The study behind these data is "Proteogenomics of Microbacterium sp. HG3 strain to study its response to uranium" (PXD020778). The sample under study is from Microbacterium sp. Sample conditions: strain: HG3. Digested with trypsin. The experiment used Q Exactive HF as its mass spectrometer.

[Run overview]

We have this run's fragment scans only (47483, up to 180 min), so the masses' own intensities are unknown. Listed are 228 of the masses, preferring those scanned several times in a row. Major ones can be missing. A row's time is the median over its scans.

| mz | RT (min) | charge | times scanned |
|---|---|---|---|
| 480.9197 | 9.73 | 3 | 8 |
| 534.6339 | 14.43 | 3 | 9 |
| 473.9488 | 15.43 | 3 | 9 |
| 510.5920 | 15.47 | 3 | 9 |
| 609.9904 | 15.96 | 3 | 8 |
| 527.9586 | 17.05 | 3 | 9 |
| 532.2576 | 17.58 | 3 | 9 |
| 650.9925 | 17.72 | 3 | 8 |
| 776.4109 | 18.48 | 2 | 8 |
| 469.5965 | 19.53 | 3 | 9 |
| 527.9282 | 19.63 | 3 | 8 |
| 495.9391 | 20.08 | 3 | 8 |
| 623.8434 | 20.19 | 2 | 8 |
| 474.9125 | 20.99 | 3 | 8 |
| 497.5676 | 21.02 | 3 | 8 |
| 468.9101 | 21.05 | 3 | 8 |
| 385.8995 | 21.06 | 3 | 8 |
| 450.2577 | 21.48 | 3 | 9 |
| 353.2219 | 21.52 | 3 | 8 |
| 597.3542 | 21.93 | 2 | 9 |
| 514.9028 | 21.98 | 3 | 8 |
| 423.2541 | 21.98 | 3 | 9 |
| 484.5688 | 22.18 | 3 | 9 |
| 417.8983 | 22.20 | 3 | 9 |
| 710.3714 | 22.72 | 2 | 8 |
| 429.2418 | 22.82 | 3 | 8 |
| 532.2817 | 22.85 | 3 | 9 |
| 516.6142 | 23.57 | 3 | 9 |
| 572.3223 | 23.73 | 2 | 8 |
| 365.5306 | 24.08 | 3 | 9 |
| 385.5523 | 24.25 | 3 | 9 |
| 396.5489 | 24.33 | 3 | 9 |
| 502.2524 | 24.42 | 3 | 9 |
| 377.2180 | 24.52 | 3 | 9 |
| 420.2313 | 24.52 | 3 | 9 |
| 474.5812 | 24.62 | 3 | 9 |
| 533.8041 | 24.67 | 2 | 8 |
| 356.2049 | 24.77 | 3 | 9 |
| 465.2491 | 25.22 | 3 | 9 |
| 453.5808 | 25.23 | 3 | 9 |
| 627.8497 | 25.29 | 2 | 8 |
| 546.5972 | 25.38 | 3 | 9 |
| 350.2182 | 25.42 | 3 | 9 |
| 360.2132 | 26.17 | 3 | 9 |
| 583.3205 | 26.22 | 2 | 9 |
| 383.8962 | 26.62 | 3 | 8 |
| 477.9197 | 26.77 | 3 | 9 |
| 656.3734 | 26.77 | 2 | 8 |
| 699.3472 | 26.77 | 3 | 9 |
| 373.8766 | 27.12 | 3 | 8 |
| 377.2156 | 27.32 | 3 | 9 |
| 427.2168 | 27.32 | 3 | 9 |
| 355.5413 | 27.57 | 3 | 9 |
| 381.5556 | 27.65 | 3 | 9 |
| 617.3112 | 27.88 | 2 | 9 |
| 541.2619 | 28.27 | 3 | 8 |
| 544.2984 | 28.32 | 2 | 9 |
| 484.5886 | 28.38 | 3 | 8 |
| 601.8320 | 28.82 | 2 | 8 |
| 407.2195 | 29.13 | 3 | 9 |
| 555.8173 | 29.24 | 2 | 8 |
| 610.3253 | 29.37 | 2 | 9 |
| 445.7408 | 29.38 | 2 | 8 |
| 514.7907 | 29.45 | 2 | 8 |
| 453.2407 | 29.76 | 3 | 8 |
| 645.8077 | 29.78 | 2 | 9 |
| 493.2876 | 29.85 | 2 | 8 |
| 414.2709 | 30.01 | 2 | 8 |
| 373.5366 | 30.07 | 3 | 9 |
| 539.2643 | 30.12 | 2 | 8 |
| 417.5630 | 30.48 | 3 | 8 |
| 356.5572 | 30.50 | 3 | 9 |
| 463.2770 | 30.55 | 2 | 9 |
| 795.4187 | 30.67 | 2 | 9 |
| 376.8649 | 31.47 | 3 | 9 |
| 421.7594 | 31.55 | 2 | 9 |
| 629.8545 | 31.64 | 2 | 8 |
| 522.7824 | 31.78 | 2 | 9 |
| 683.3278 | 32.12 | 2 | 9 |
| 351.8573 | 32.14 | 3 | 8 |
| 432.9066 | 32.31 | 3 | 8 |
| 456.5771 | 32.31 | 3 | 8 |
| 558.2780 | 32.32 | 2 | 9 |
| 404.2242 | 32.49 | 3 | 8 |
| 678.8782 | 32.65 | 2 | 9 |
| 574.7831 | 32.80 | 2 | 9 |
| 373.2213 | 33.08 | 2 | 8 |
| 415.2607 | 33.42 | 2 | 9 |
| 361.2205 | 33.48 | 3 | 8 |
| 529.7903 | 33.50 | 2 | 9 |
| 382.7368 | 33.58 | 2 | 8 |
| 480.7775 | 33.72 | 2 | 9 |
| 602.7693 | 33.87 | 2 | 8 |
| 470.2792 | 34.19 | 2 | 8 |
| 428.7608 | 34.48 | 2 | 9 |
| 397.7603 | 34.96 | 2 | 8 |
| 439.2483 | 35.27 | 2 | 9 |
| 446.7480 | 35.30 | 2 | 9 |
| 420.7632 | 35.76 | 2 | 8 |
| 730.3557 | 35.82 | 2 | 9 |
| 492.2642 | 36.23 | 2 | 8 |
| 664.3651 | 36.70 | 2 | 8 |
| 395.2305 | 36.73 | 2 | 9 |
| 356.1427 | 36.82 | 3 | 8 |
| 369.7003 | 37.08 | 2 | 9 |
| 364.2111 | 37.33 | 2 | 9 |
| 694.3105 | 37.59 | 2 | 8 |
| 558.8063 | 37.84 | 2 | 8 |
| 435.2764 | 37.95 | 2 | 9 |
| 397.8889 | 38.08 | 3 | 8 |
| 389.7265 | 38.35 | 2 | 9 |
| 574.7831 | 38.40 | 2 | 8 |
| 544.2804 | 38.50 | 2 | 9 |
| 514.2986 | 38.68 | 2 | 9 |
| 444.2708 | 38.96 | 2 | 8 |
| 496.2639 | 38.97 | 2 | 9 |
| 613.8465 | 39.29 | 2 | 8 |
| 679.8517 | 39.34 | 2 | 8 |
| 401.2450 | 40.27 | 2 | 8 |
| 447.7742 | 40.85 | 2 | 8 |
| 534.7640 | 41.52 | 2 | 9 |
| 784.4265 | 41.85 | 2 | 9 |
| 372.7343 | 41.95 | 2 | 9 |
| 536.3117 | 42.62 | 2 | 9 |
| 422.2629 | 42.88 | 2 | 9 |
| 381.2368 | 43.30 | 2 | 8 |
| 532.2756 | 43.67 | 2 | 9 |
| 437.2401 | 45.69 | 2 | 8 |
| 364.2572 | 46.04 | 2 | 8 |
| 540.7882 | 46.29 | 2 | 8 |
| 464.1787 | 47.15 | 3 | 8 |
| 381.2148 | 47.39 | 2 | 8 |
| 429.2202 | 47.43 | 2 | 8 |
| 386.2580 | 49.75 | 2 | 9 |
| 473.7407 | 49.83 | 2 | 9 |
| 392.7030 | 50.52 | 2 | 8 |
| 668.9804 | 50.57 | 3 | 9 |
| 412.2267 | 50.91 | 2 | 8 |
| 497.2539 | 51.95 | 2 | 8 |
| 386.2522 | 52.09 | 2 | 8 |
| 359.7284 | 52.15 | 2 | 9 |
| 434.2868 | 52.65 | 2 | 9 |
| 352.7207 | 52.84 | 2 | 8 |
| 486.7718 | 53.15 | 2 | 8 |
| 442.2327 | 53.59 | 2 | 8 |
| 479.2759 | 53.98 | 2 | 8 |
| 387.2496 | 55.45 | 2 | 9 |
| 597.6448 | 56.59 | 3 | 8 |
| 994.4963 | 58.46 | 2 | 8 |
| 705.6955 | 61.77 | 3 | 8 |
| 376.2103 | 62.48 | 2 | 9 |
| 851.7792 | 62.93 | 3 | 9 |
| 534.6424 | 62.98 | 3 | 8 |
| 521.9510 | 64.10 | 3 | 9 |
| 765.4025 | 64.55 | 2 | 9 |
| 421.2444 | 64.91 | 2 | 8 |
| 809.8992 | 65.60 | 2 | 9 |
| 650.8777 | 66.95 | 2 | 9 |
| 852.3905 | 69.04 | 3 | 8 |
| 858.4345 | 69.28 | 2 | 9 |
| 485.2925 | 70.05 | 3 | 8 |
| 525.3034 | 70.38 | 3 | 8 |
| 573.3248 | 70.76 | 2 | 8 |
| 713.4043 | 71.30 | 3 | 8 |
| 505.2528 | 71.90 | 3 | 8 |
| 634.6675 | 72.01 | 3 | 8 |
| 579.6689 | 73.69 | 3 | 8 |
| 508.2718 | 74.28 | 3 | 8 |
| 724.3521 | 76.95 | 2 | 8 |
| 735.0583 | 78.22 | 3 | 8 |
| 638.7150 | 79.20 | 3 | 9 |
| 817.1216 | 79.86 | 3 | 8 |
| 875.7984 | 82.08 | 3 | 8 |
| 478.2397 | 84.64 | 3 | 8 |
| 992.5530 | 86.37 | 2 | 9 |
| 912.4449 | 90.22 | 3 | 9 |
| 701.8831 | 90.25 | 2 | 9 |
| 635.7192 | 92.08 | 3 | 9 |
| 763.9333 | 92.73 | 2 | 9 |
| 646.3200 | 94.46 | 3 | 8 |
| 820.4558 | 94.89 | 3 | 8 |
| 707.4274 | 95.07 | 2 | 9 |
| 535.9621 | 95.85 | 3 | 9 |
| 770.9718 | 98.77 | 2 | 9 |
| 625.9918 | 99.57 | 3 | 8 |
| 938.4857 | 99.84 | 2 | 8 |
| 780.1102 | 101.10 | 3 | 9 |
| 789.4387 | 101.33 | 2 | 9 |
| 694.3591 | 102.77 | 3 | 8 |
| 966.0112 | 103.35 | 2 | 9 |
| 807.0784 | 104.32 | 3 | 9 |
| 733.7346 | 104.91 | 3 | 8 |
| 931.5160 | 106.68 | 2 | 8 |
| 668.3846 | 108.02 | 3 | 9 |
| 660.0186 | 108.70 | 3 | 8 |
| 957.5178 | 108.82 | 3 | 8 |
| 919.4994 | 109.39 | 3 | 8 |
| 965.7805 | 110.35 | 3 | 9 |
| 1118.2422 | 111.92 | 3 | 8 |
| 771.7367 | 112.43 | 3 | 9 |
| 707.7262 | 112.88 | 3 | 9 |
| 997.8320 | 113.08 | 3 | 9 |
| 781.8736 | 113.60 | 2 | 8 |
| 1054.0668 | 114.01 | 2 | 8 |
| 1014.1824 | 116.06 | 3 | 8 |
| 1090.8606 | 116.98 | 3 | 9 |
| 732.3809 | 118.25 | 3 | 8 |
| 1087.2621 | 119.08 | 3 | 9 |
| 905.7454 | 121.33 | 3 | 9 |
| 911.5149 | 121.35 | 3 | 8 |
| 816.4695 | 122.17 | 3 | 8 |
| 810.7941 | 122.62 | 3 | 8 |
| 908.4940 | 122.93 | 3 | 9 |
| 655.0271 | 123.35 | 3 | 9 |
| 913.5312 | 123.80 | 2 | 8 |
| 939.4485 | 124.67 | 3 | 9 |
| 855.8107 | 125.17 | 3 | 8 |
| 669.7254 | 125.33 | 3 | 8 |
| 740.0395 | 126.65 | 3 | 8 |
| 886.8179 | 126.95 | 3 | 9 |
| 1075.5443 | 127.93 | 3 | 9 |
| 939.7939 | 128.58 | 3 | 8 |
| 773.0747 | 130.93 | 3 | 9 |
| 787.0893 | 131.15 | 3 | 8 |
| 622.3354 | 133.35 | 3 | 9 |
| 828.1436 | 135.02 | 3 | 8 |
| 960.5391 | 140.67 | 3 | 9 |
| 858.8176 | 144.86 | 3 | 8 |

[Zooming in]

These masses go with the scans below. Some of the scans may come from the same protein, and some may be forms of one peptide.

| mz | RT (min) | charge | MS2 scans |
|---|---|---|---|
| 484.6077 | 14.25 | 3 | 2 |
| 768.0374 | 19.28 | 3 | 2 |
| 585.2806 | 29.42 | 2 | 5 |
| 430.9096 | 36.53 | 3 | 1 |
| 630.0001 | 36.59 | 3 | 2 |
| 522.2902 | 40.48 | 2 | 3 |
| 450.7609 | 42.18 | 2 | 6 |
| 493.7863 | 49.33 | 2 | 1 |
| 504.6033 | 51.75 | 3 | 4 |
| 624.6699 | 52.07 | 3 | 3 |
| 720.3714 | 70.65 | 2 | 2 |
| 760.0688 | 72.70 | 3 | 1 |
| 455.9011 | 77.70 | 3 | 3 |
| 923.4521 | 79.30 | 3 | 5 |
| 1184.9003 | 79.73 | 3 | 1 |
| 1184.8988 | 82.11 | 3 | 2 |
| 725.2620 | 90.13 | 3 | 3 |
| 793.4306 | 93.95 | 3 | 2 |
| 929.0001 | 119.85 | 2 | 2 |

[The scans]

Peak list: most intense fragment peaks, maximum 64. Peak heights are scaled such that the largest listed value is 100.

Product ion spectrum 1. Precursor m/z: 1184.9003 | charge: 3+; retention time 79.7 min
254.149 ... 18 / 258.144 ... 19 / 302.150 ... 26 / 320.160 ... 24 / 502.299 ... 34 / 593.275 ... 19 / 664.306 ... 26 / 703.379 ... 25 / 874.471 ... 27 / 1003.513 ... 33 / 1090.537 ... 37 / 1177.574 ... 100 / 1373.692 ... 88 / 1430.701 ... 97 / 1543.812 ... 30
Rank 1: FTAAMAAVEATDPM(ox)RDDTVLGPVSSETAAENLQK
Conf.: fairly high
Labelled peaks:
254.149 ... 18 int. GPV / 258.144 ... 19 y2-NH3 / 302.150 ... 26 b3-H2O / 320.160 ... 24 b3 / 502.299 ... 34 y4 / 593.275 ... 19 b6 / 664.306 ... 26 b7 / 703.379 ... 25 ? / 874.471 ... 27 y8 / 1003.513 ... 33 y9 / 1090.537 ... 37 y10 / 1177.574 ... 100 y11 / 1373.692 ... 88 y13 / 1430.701 ... 97 y14 / 1543.812 ... 30 y15

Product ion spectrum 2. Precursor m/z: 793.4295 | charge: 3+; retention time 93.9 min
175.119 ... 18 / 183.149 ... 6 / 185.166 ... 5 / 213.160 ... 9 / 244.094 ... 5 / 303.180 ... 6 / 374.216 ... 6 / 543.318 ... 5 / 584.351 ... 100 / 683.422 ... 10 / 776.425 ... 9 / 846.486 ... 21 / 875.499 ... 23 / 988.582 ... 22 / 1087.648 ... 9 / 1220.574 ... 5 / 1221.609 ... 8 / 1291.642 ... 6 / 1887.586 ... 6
Rank 1: LPDLTHVVIVAGDSDYVPLAQR
Conf.: high
Protein: NYN domain-containing protein (NMQ05_12835, A0ACD4B345, Microbacterium maritypicum)
Labelled peaks:
175.119 ... 18 y1 / 183.149 ... 6 a2 / 185.166 ... 5 int. VI-CO / 213.160 ... 9 int. VI / 244.094 ... 5 int. AGD / 303.180 ... 6 y2 / 374.216 ... 6 y3 / 543.318 ... 5 ? / 584.351 ... 100 y5 / 683.422 ... 10 y6 / 776.425 ... 9 b7 / 846.486 ... 21 y7 / 875.499 ... 23 b8 / 988.582 ... 22 b9 / 1087.648 ... 9 b10 / 1220.574 ... 5 y11 / 1221.609 ... 8 ? / 1291.642 ... 6 y12 / 1887.586 ... 6 ?

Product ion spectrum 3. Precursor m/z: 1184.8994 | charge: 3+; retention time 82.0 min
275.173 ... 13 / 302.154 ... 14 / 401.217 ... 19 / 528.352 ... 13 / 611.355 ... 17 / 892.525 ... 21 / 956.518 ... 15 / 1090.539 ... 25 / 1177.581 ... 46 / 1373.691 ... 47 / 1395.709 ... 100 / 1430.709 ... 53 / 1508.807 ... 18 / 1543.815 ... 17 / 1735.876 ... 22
Rank 1: FTAAMAAVEATDPM(ox)RDDTVLGPVSSETAAENLQK
Conf.: very low
Alternative assignments: FTAAM(ox)AAVEATDPMRDDTVLGPVSSETAAENLQK (very low)
Positional isomers that this scan does not fully resolve.
Labelled peaks under the best match:
275.173 ... 13 y2 / 302.154 ... 14 b3-H2O / 401.217 ... 19 ? / 528.352 ... 13 ? / 611.355 ... 17 ? / 892.525 ... 21 ? / 956.518 ... 15 ? / 1090.539 ... 25 y10 / 1177.581 ... 46 y11 / 1373.691 ... 47 y13 / 1395.709 ... 100 ? / 1430.709 ... 53 y14 / 1508.807 ... 18 ? / 1543.815 ... 17 y15 / 1735.876 ... 22 ?

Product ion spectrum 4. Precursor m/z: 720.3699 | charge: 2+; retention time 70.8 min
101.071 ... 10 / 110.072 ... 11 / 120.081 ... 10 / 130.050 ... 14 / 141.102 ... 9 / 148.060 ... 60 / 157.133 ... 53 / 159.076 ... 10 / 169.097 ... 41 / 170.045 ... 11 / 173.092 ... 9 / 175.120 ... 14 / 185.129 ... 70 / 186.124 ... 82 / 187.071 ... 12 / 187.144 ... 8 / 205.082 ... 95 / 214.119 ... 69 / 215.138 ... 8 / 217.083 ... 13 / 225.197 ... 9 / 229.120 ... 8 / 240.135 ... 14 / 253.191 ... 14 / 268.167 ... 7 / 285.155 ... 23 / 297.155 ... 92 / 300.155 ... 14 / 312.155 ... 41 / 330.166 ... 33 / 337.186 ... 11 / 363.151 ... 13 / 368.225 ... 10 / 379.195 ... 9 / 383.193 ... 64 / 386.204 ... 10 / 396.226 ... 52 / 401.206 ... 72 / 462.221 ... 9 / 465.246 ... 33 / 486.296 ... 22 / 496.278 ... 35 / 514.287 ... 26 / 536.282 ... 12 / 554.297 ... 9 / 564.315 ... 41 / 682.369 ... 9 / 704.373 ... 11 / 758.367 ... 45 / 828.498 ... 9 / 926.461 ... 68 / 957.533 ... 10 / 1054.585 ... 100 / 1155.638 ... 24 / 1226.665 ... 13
Rank 1: ALDTLPAPAQVSAGE
Conf.: high
Protein: Haloacid dehalogenase (MLI01_27070, A0A4Y4BAM7, Microbacterium maritypicum)
Labelled peaks:
101.071 ... 10 imm(Q) / 110.072 ... 11 ? / 120.081 ... 10 ? / 130.050 ... 14 y1-H2O / 141.102 ... 9 int. PA-CO / 148.060 ... 60 y1 / 157.133 ... 53 a2 / 159.076 ... 10 int. SA / 169.097 ... 41 int. PA / 170.045 ... 11 ? / 173.092 ... 9 ? / 175.120 ... 14 ? / 185.129 ... 70 b2 / 186.124 ... 82 ? / 187.071 ... 12 y2-H2O / 187.144 ... 8 int. TL-CO / 205.082 ... 95 y2 / 214.119 ... 69 ? / 215.138 ... 8 int. TL / 217.083 ... 13 int. DT / 225.197 ... 9 ? / 229.120 ... 8 int. LD / 240.135 ... 14 int. APA / 253.191 ... 14 ? / 268.167 ... 7 ? / 285.155 ... 23 ? / 297.155 ... 92 int. PAQ / 300.155 ... 14 b3 / 312.155 ... 41 int. LDT-H2O / 330.166 ... 33 int. LDT / 337.186 ... 11 int. PAPA / 363.151 ... 13 y4 / 368.225 ... 10 ? / 379.195 ... 9 ? / 383.193 ... 64 b4-H2O / 386.204 ... 10 ? / 396.226 ... 52 int. PAQV / 401.206 ... 72 b4 / 462.221 ... 9 y5 / 465.246 ... 33 int. PAPAQ / 486.296 ... 22 a5 / 496.278 ... 35 b5-H2O / 514.287 ... 26 b5 / 536.282 ... 12 ? / 554.297 ... 9 int. PAQVSA / 564.315 ... 41 int. PAPAQV / 682.369 ... 9 b7 / 704.373 ... 11 ? / 758.367 ... 45 y8 / 828.498 ... 9 ? / 926.461 ... 68 y10 / 957.533 ... 10 ? / 1054.585 ... 100 ? / 1155.638 ... 24 ? / 1226.665 ... 13 ?
Probable second peptide in the scan: NVATPEALVALGER, 2+, precursor 720.40. Ions: 175.12 = y1; 214.12 = b2; 285.16 = b3; 386.20 = b4; 828.50 = y8; 957.53 = y9; 1054.59 = y10; 1155.64 = y11

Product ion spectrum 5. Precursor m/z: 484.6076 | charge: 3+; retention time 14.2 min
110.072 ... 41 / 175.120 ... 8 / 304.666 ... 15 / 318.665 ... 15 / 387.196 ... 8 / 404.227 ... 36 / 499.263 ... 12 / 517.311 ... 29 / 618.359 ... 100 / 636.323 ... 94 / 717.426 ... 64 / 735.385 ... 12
Rank 1: LRDGGHVVTIATGR
Conf.: fairly high
Alternative assignments: VRDAGHVVTIATGR (very low)
The evidence is split between these peptides.
Protein: Haloacid dehalogenase (MLI01_27070, A0A4Y4BAM7, Microbacterium maritypicum)
Labelled peaks under the best match:
110.072 ... 41 imm(H) / 175.120 ... 8 y1 / 304.666 ... 15 ? / 318.665 ... 15 b6²⁺ / 387.196 ... 8 y4-NH3 / 404.227 ... 36 y4 / 499.263 ... 12 b5 / 517.311 ... 29 y5 / 618.359 ... 100 y6 / 636.323 ... 94 b6 / 717.426 ... 64 y7 / 735.385 ... 12 b7

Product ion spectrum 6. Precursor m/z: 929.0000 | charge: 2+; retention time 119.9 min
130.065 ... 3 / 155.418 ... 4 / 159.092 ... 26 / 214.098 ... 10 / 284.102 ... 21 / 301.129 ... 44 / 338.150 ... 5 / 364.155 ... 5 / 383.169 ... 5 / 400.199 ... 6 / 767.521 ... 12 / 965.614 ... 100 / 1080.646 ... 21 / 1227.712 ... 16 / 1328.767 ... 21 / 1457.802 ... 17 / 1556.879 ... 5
Rank 1: WNVETFDPTPVLGLLR
Conf.: fairly high
Protein: Haloacid dehalogenase (MLI01_27070, A0A4Y4BAM7, Microbacterium maritypicum)
Labelled peaks:
130.065 ... 3 ? / 155.418 ... 4 ? / 159.092 ... 26 imm(W) / 214.098 ... 10 ? / 284.102 ... 21 b2-NH3 / 301.129 ... 44 b2 / 338.150 ... 5 ? / 364.155 ... 5 ? / 383.169 ... 5 b3-NH3 / 400.199 ... 6 b3 / 767.521 ... 12 y7 / 965.614 ... 100 y9 / 1080.646 ... 21 y10 / 1227.712 ... 16 y11 / 1328.767 ... 21 y12 / 1457.802 ... 17 y13 / 1556.879 ... 5 y14

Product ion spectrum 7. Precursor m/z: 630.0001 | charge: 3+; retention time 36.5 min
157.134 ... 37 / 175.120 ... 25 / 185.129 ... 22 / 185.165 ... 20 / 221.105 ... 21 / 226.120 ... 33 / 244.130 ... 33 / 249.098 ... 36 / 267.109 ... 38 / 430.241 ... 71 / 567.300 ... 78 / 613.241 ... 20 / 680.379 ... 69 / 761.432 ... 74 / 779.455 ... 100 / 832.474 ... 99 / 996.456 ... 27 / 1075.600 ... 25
Rank 1: EHAM(ox)GAIVNGIVLHGPTR
Conf.: fairly high
Labelled peaks:
157.134 ... 37 int. AI-CO / 175.120 ... 25 y1 / 185.129 ... 22 int. AI / 185.165 ... 20 ? / 221.105 ... 21 ? / 226.120 ... 33 ? / 244.130 ... 33 ? / 249.098 ... 36 b2-H2O / 267.109 ... 38 b2 / 430.241 ... 71 y4 / 567.300 ... 78 y5 / 613.241 ... 20 b6 / 680.379 ... 69 y6 / 761.432 ... 74 ? / 779.455 ... 100 y7 / 832.474 ... 99 ? / 996.456 ... 27 b10 / 1075.600 ... 25 ?

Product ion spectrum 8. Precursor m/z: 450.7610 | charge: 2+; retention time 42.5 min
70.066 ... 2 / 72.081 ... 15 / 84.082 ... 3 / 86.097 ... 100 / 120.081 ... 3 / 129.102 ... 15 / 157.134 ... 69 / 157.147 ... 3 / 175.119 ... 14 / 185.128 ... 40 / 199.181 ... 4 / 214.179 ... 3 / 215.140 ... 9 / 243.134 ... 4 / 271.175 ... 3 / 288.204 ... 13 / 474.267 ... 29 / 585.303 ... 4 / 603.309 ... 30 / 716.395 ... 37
Rank 1: ALLEGELR
Conf.: high
Protein: GNAT family N-acetyltransferase (NMQ05_11190, A0ACD4B2B8, Microbacterium maritypicum)
Labelled peaks:
70.066 ... 2 ? / 72.081 ... 15 ? / 84.082 ... 3 ? / 86.097 ... 100 imm(L/I) / 120.081 ... 3 ? / 129.102 ... 15 ? / 157.134 ... 69 a2 / 157.147 ... 3 ? / 175.119 ... 14 y1 / 185.128 ... 40 b2 / 199.181 ... 4 ? / 214.179 ... 3 ? / 215.140 ... 9 int. LE-CO / 243.134 ... 4 int. LE / 271.175 ... 3 y2-NH3 / 288.204 ... 13 y2 / 474.267 ... 29 y4 / 585.303 ... 4 y5-H2O / 603.309 ... 30 y5 / 716.395 ... 37 y6

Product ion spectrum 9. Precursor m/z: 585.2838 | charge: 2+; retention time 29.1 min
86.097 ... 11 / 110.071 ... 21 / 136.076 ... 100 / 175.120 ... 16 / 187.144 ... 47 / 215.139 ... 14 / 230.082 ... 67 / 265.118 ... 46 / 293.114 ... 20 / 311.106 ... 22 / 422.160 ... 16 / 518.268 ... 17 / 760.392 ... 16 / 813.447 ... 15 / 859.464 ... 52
Rank 1: YM(ox)VELASGQR
Conf.: fairly high
Protein: Haloacid dehalogenase (MLI01_27070, A0A4Y4BAM7, Microbacterium maritypicum)
Labelled peaks:
86.097 ... 11 imm(L/I) / 110.071 ... 21 ? / 136.076 ... 100 imm(Y) / 175.120 ... 16 y1 / 187.144 ... 47 ? / 215.139 ... 14 ? / 230.082 ... 67 ? / 265.118 ... 46 ? / 293.114 ... 20 ? / 311.106 ... 22 b2 / 422.160 ... 16 ? / 518.268 ... 17 y5 / 760.392 ... 16 y7 / 813.447 ... 15 ? / 859.464 ... 52 y8

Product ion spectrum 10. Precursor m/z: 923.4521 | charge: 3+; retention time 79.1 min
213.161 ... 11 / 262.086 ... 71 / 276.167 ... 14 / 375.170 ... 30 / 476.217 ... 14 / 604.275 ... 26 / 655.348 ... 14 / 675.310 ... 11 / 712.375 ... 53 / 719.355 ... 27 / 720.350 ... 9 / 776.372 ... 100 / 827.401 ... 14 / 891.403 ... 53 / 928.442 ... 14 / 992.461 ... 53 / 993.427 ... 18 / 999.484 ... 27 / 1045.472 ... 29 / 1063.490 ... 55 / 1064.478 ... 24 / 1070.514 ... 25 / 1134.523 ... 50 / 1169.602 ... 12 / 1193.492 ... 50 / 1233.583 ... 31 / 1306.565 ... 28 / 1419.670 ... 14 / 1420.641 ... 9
Rank 1: not identified

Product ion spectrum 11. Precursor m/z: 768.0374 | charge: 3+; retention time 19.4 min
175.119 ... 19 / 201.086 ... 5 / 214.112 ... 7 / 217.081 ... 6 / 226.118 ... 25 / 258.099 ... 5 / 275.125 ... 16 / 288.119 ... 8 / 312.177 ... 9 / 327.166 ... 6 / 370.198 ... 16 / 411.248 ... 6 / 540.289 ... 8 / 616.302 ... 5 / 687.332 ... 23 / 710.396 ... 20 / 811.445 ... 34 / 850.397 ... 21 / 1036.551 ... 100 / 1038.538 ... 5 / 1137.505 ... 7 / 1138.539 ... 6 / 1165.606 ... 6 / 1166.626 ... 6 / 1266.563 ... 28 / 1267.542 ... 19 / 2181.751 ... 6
Rank 1: HHIGGNAYSEAEPQTGIEVHR
Conf.: high
Labelled peaks:
175.119 ... 19 y1 / 201.086 ... 5 int. EA / 214.112 ... 7 b4-H2O²⁺ / 217.081 ... 6 int. SE / 226.118 ... 25 int. PQ / 258.099 ... 5 ? / 275.125 ... 16 b2 / 288.119 ... 8 int. SEA / 312.177 ... 9 y2 / 327.166 ... 6 int. PQT / 370.198 ... 16 b3-H2O / 411.248 ... 6 y3 / 540.289 ... 8 y4 / 616.302 ... 5 b6 / 687.332 ... 23 b7 / 710.396 ... 20 y6 / 811.445 ... 34 y7 / 850.397 ... 21 b8 / 1036.551 ... 100 y9 / 1038.538 ... 5 ? / 1137.505 ... 7 b11 / 1138.539 ... 6 ? / 1165.606 ... 6 y10 / 1166.626 ... 6 ? / 1266.563 ... 28 b12 / 1267.542 ... 19 ? / 2181.751 ... 6 ?

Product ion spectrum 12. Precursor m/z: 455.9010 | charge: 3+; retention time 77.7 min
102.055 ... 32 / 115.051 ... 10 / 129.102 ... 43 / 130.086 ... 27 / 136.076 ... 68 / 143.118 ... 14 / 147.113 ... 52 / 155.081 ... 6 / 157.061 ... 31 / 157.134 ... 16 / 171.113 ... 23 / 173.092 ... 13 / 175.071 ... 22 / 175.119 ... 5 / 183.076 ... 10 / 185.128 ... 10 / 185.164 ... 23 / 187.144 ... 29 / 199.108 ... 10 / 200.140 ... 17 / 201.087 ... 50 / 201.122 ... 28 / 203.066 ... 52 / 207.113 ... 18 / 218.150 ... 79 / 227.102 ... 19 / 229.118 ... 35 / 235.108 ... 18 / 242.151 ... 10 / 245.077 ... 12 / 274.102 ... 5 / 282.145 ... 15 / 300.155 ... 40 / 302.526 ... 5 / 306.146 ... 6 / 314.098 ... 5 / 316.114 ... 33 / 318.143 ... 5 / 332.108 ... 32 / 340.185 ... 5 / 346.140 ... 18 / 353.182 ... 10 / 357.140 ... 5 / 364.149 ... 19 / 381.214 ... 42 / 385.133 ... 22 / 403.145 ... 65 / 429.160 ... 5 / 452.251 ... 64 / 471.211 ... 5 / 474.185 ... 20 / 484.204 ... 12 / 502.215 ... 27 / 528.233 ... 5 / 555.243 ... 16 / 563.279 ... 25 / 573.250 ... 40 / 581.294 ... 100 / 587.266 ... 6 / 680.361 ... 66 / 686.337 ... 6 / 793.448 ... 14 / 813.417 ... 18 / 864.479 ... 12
Rank 1: SDEAVALVEAYAK
Conf.: high
Labelled peaks:
102.055 ... 32 imm(E) / 115.051 ... 10 ? / 129.102 ... 43 y1-H2O / 130.086 ... 27 y1-NH3 / 136.076 ... 68 imm(Y) / 143.118 ... 14 int. AV-CO / 147.113 ... 52 y1 / 155.081 ... 6 ? / 157.061 ... 31 ? / 157.134 ... 16 int. AL-CO / 171.113 ... 23 int. AV / 173.092 ... 13 int. EA-CO / 175.071 ... 22 a2 / 175.119 ... 5 ? / 183.076 ... 10 int. EA-H2O / 185.128 ... 10 int. AL / 185.164 ... 23 ? / 187.144 ... 29 ? / 199.108 ... 10 ? / 200.140 ... 17 y2-H2O / 201.087 ... 50 int. EA / 201.122 ... 28 y2-NH3 / 203.066 ... 52 b2 / 207.113 ... 18 int. AY-CO / 218.150 ... 79 y2 / 227.102 ... 19 ? / 229.118 ... 35 int. VE / 235.108 ... 18 int. AY / 242.151 ... 10 int. AVA / 245.077 ... 12 int. DE / 274.102 ... 5 ? / 282.145 ... 15 y5-H2O²⁺ / 300.155 ... 40 int. EAV / 302.526 ... 5 ? / 306.146 ... 6 int. AYA / 314.098 ... 5 b3-H2O / 316.114 ... 33 int. DEA / 318.143 ... 5 ? / 332.108 ... 32 b3 / 340.185 ... 5 ? / 346.140 ... 18 int. EAY-H2O / 353.182 ... 10 ? / 357.140 ... 5 ? / 364.149 ... 19 int. EAY / 381.214 ... 42 y3 / 385.133 ... 22 b4-H2O / 403.145 ... 65 b4 / 429.160 ... 5 ? / 452.251 ... 64 y4 / 471.211 ... 5 ? / 474.185 ... 20 ? / 484.204 ... 12 b5-H2O / 502.215 ... 27 b5 / 528.233 ... 5 ? / 555.243 ... 16 b6-H2O / 563.279 ... 25 y5-H2O / 573.250 ... 40 b6 / 581.294 ... 100 y5 / 587.266 ... 6 ? / 680.361 ... 66 y6 / 686.337 ... 6 b7 / 793.448 ... 14 y7 / 813.417 ... 18 ? / 864.479 ... 12 y8

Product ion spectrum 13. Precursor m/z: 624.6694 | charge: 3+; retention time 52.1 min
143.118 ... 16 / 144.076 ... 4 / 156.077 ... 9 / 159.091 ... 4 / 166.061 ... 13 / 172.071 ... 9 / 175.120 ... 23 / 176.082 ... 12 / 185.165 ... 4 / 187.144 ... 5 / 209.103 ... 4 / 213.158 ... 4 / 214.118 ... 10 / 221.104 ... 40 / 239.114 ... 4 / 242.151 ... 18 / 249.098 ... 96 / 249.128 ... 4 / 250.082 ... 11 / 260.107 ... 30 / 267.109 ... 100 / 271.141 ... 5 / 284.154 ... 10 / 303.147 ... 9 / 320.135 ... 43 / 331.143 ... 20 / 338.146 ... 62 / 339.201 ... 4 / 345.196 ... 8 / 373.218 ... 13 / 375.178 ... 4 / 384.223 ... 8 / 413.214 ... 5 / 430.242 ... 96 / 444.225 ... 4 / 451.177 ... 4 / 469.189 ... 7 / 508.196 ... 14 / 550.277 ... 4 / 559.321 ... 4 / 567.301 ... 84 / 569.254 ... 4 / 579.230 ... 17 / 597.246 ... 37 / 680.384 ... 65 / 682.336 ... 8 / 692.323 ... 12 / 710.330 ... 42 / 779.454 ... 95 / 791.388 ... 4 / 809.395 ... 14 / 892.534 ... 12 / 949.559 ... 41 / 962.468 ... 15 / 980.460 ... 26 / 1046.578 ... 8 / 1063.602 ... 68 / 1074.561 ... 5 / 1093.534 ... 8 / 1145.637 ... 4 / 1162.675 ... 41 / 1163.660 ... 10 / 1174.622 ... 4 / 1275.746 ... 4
Relative to scan 7, the neutral mass is about 15.99 Da lighter. Recurring here: scan 7's b2, y1, y4, y5, y6 and y7. Moved by the same mass: that scan's b6 to 597.25, b10 to 980.46.
Rank 1: EHAMGAIVNGIVLHGPTR
Conf.: high
Labelled peaks:
143.118 ... 16 ? / 144.076 ... 4 int. NG-CO / 156.077 ... 9 ? / 159.091 ... 4 ? / 166.061 ... 13 ? / 172.071 ... 9 int. NG / 175.120 ... 23 y1 / 176.082 ... 12 ? / 185.165 ... 4 int. IV-CO / 187.144 ... 5 ? / 209.103 ... 4 int. HA / 213.158 ... 4 int. IV / 214.118 ... 10 int. VN / 221.104 ... 40 ? / 239.114 ... 4 a2 / 242.151 ... 18 int. GAI / 249.098 ... 96 b2-H2O / 249.128 ... 4 ? / 250.082 ... 11 ? / 260.107 ... 30 int. AMG / 267.109 ... 100 b2 / 271.141 ... 5 int. VNG / 284.154 ... 10 y5²⁺ / 303.147 ... 9 ? / 320.135 ... 43 b3-H2O / 331.143 ... 20 int. AMGA / 338.146 ... 62 b3 / 339.201 ... 4 ? / 345.196 ... 8 ? / 373.218 ... 13 y3 / 375.178 ... 4 ? / 384.223 ... 8 int. IVNG / 413.214 ... 5 y4-NH3 / 430.242 ... 96 y4 / 444.225 ... 4 ? / 451.177 ... 4 b4-H2O / 469.189 ... 7 b4 / 508.196 ... 14 b5-H2O / 550.277 ... 4 y5-NH3 / 559.321 ... 4 ? / 567.301 ... 84 y5 / 569.254 ... 4 a6 / 579.230 ... 17 b6-H2O / 597.246 ... 37 b6 / 680.384 ... 65 y6 / 682.336 ... 8 a7 / 692.323 ... 12 b7-H2O / 710.330 ... 42 b7 / 779.454 ... 95 y7 / 791.388 ... 4 b8-H2O / 809.395 ... 14 b8 / 892.534 ... 12 y8 / 949.559 ... 41 y9 / 962.468 ... 15 ? / 980.460 ... 26 b10 / 1046.578 ... 8 y10-NH3 / 1063.602 ... 68 y10 / 1074.561 ... 5 ? / 1093.534 ... 8 ? / 1145.637 ... 4 y11-NH3 / 1162.675 ... 41 y11 / 1163.660 ... 10 ? / 1174.622 ... 4 ? / 1275.746 ... 4 y12

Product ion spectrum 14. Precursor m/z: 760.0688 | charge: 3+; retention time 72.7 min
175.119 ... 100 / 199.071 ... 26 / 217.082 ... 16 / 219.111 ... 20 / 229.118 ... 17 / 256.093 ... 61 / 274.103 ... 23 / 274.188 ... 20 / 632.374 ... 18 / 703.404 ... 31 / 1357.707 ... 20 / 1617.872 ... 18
Rank 1: DTGVALVEHPTPQMVAITGSVR
Conf.: fairly high
Protein: Gamma-aminobutyraldehyde dehydrogenase (betB, A0A4Y4B6E3, Microbacterium maritypicum)
Labelled peaks:
175.119 ... 100 y1 / 199.071 ... 26 b2-H2O / 217.082 ... 16 b2 / 219.111 ... 20 ? / 229.118 ... 17 int. VE / 256.093 ... 61 b3-H2O / 274.103 ... 23 b3 / 274.188 ... 20 y2 / 632.374 ... 18 y6 / 703.404 ... 31 y7 / 1357.707 ... 20 ? / 1617.872 ... 18 ?

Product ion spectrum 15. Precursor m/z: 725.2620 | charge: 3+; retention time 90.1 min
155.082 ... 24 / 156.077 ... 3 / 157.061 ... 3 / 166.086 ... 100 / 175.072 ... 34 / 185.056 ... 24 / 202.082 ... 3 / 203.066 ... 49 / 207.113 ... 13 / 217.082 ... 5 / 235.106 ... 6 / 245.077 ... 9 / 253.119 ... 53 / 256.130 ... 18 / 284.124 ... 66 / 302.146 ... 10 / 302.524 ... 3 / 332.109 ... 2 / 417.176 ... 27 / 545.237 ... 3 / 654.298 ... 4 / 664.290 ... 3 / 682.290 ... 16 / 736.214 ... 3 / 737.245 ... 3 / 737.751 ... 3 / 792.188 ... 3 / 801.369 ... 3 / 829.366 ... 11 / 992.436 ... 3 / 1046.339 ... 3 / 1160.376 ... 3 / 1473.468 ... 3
Rank 1: unidentified

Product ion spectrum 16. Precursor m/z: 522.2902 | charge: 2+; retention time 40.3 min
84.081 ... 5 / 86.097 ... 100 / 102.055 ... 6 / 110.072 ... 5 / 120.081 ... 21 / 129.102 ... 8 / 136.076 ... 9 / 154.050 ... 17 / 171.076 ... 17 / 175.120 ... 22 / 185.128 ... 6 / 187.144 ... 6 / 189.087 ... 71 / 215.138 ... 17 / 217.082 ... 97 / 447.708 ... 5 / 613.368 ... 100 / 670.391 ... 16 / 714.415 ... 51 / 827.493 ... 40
Rank 1: SEITPELVR
Conf.: high
Protein: Asp-tRNA(Asn)/Glu-tRNA(Gln) amidotransferase subunit GatC (gatC, A0ACD4B1B5, Microbacterium maritypicum)
Labelled peaks:
84.081 ... 5 ? / 86.097 ... 100 imm(L/I) / 102.055 ... 6 imm(E) / 110.072 ... 5 ? / 120.081 ... 21 ? / 129.102 ... 8 ? / 136.076 ... 9 ? / 154.050 ... 17 ? / 171.076 ... 17 ? / 175.120 ... 22 y1 / 185.128 ... 6 ? / 187.144 ... 6 int. IT-CO / 189.087 ... 71 a2 / 215.138 ... 17 int. IT / 217.082 ... 97 b2 / 447.708 ... 5 ? / 613.368 ... 100 y5 / 670.391 ... 16 ? / 714.415 ... 51 y6 / 827.493 ... 40 y7

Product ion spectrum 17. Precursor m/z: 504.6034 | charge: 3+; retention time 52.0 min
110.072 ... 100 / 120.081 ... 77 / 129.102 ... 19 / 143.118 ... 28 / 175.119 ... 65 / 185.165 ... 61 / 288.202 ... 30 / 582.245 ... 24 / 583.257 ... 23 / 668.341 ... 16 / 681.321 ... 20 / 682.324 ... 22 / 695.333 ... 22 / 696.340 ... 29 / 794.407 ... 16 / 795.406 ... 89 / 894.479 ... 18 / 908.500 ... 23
Rank 1: unassigned

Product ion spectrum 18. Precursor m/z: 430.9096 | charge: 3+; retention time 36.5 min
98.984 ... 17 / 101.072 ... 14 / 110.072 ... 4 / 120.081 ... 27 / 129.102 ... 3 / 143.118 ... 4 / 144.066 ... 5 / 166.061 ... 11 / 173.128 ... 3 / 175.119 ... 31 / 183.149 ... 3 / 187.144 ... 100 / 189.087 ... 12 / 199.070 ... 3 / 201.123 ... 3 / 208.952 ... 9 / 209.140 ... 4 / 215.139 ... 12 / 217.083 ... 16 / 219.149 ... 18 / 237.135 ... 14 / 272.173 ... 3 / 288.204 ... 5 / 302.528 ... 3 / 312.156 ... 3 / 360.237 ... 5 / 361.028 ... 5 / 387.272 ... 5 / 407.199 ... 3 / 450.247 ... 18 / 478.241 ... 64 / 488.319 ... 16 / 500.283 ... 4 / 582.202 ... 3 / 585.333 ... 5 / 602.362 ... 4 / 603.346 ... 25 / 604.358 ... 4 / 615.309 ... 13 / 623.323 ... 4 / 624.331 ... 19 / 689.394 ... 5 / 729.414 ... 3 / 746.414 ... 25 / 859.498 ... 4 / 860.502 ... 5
Rank 1: RYSAPIDTVIR
Conf.: fairly high
Alternative assignments: RYSAPIDTVLR (very low)
Leucine and isoleucine cannot be told apart here.
Protein: GNAT family N-acetyltransferase (NMQ05_11190, A0ACD4B2B8, Microbacterium maritypicum)
Labelled peaks under the best match:
98.984 ... 17 ? / 101.072 ... 14 ? / 110.072 ... 4 ? / 120.081 ... 27 ? / 129.102 ... 3 ? / 143.118 ... 4 ? / 144.066 ... 5 ? / 166.061 ... 11 ? / 173.128 ... 3 ? / 175.119 ... 31 y1 / 183.149 ... 3 ? / 187.144 ... 100 ? / 189.087 ... 12 ? / 199.070 ... 3 ? / 201.123 ... 3 ? / 208.952 ... 9 ? / 209.140 ... 4 ? / 215.139 ... 12 ? / 217.083 ... 16 ? / 219.149 ... 18 ? / 237.135 ... 14 ? / 272.173 ... 3 ? / 288.204 ... 5 y2 / 302.528 ... 3 ? / 312.156 ... 3 ? / 360.237 ... 5 ? / 361.028 ... 5 ? / 387.272 ... 5 y3 / 407.199 ... 3 ? / 450.247 ... 18 a4 / 478.241 ... 64 b4 / 488.319 ... 16 y4 / 500.283 ... 4 ? / 582.202 ... 3 ? / 585.333 ... 5 y5-H2O / 602.362 ... 4 ? / 603.346 ... 25 y5 / 604.358 ... 4 ? / 615.309 ... 13 ? / 623.323 ... 4 ? / 624.331 ... 19 ? / 689.394 ... 5 ? / 729.414 ... 3 ? / 746.414 ... 25 ? / 859.498 ... 4 ? / 860.502 ... 5 ?
Probable second peptide in the scan: TLDTLGSLEGKR, 3+, precursor 430.57. Ions: 215.14 = b2; 360.24 = y3; 602.36 = y5; 689.39 = y6; 746.41 = y7; 859.50 = y8

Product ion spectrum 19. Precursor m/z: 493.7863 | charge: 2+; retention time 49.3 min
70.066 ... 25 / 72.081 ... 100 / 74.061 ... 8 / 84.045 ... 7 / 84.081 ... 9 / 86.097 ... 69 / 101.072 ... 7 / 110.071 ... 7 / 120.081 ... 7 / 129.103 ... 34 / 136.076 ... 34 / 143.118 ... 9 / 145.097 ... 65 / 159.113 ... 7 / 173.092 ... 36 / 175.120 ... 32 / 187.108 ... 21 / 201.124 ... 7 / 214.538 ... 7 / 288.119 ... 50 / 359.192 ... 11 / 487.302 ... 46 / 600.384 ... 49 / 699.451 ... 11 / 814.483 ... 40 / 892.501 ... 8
Rank 1: TADVIGALAR
Conf.: high
Protein: ABC transporter substrate-binding protein (NMQ05_02030, A0ACD4B7H6, Microbacterium maritypicum)
Labelled peaks:
70.066 ... 25 ? / 72.081 ... 100 imm(V) / 74.061 ... 8 a1 / 84.045 ... 7 ? / 84.081 ... 9 ? / 86.097 ... 69 imm(L/I) / 101.072 ... 7 ? / 110.071 ... 7 ? / 120.081 ... 7 ? / 129.103 ... 34 ? / 136.076 ... 34 ? / 143.118 ... 9 ? / 145.097 ... 65 a2 / 159.113 ... 7 ? / 173.092 ... 36 b2 / 175.120 ... 32 y1 / 187.108 ... 21 ? / 201.124 ... 7 ? / 214.538 ... 7 ? / 288.119 ... 50 b3 / 359.192 ... 11 ? / 487.302 ... 46 y5 / 600.384 ... 49 y6 / 699.451 ... 11 y7 / 814.483 ... 40 y8 / 892.501 ... 8 ?

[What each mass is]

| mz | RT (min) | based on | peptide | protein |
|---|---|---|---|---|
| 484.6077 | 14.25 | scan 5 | LRDGGHVVTIATGR | Haloacid dehalogenase (A0A4Y4BAM7) |
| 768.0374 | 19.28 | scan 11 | HHIGGNAYSEAEPQTGIEVHR | - |
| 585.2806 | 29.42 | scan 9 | YM(ox)VELASGQR | Haloacid dehalogenase (A0A4Y4BAM7) |
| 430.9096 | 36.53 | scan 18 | RYSAPIDTVIR | GNAT family N-acetyltransferase (A0ACD4B2B8) |
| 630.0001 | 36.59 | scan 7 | EHAM(ox)GAIVNGIVLHGPTR | - |
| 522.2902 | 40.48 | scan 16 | SEITPELVR | gatC |
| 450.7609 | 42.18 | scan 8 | ALLEGELR | GNAT family N-acetyltransferase (A0ACD4B2B8) |
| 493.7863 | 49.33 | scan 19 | TADVIGALAR | ABC transporter substrate-binding protein (A0ACD4B7H6) |
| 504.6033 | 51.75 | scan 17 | unlabelled | - |
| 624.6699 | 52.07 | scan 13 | EHAMGAIVNGIVLHGPTR | - |
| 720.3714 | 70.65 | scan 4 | ALDTLPAPAQVSAGE | Haloacid dehalogenase (A0A4Y4BAM7) |
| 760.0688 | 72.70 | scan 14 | DTGVALVEHPTPQMVAITGSVR | betB |
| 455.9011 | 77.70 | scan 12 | SDEAVALVEAYAK | - |
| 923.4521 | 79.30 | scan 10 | unlabelled | - |
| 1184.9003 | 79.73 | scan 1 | FTAAMAAVEATDPM(ox)RDDTVLGPVSSETAAENLQK | - |
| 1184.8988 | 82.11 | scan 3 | FTAAMAAVEATDPM(ox)RDDTVLGPVSSETAAENLQK (only a guess) | - |
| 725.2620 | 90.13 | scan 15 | unlabelled | - |
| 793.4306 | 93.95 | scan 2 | LPDLTHVVIVAGDSDYVPLAQR | NYN domain-containing protein (A0ACD4B345) |
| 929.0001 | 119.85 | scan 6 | WNVETFDPTPVLGLLR | Haloacid dehalogenase (A0A4Y4BAM7) |

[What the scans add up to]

- Scans 4, 5, 6 and 9: 4 peptides of Haloacid dehalogenase (MLI01_27070, A0A4Y4BAM7, Microbacterium maritypicum). These scans cover residues 33-46, 84-99, 107-116 and 259-273 of its 273 residues.
- Scans 8 and 18: 2 peptides of GNAT family N-acetyltransferase (NMQ05_11190, A0ACD4B2B8, Microbacterium maritypicum). These scans cover residues 125-132 and 337-347 of its 434 residues.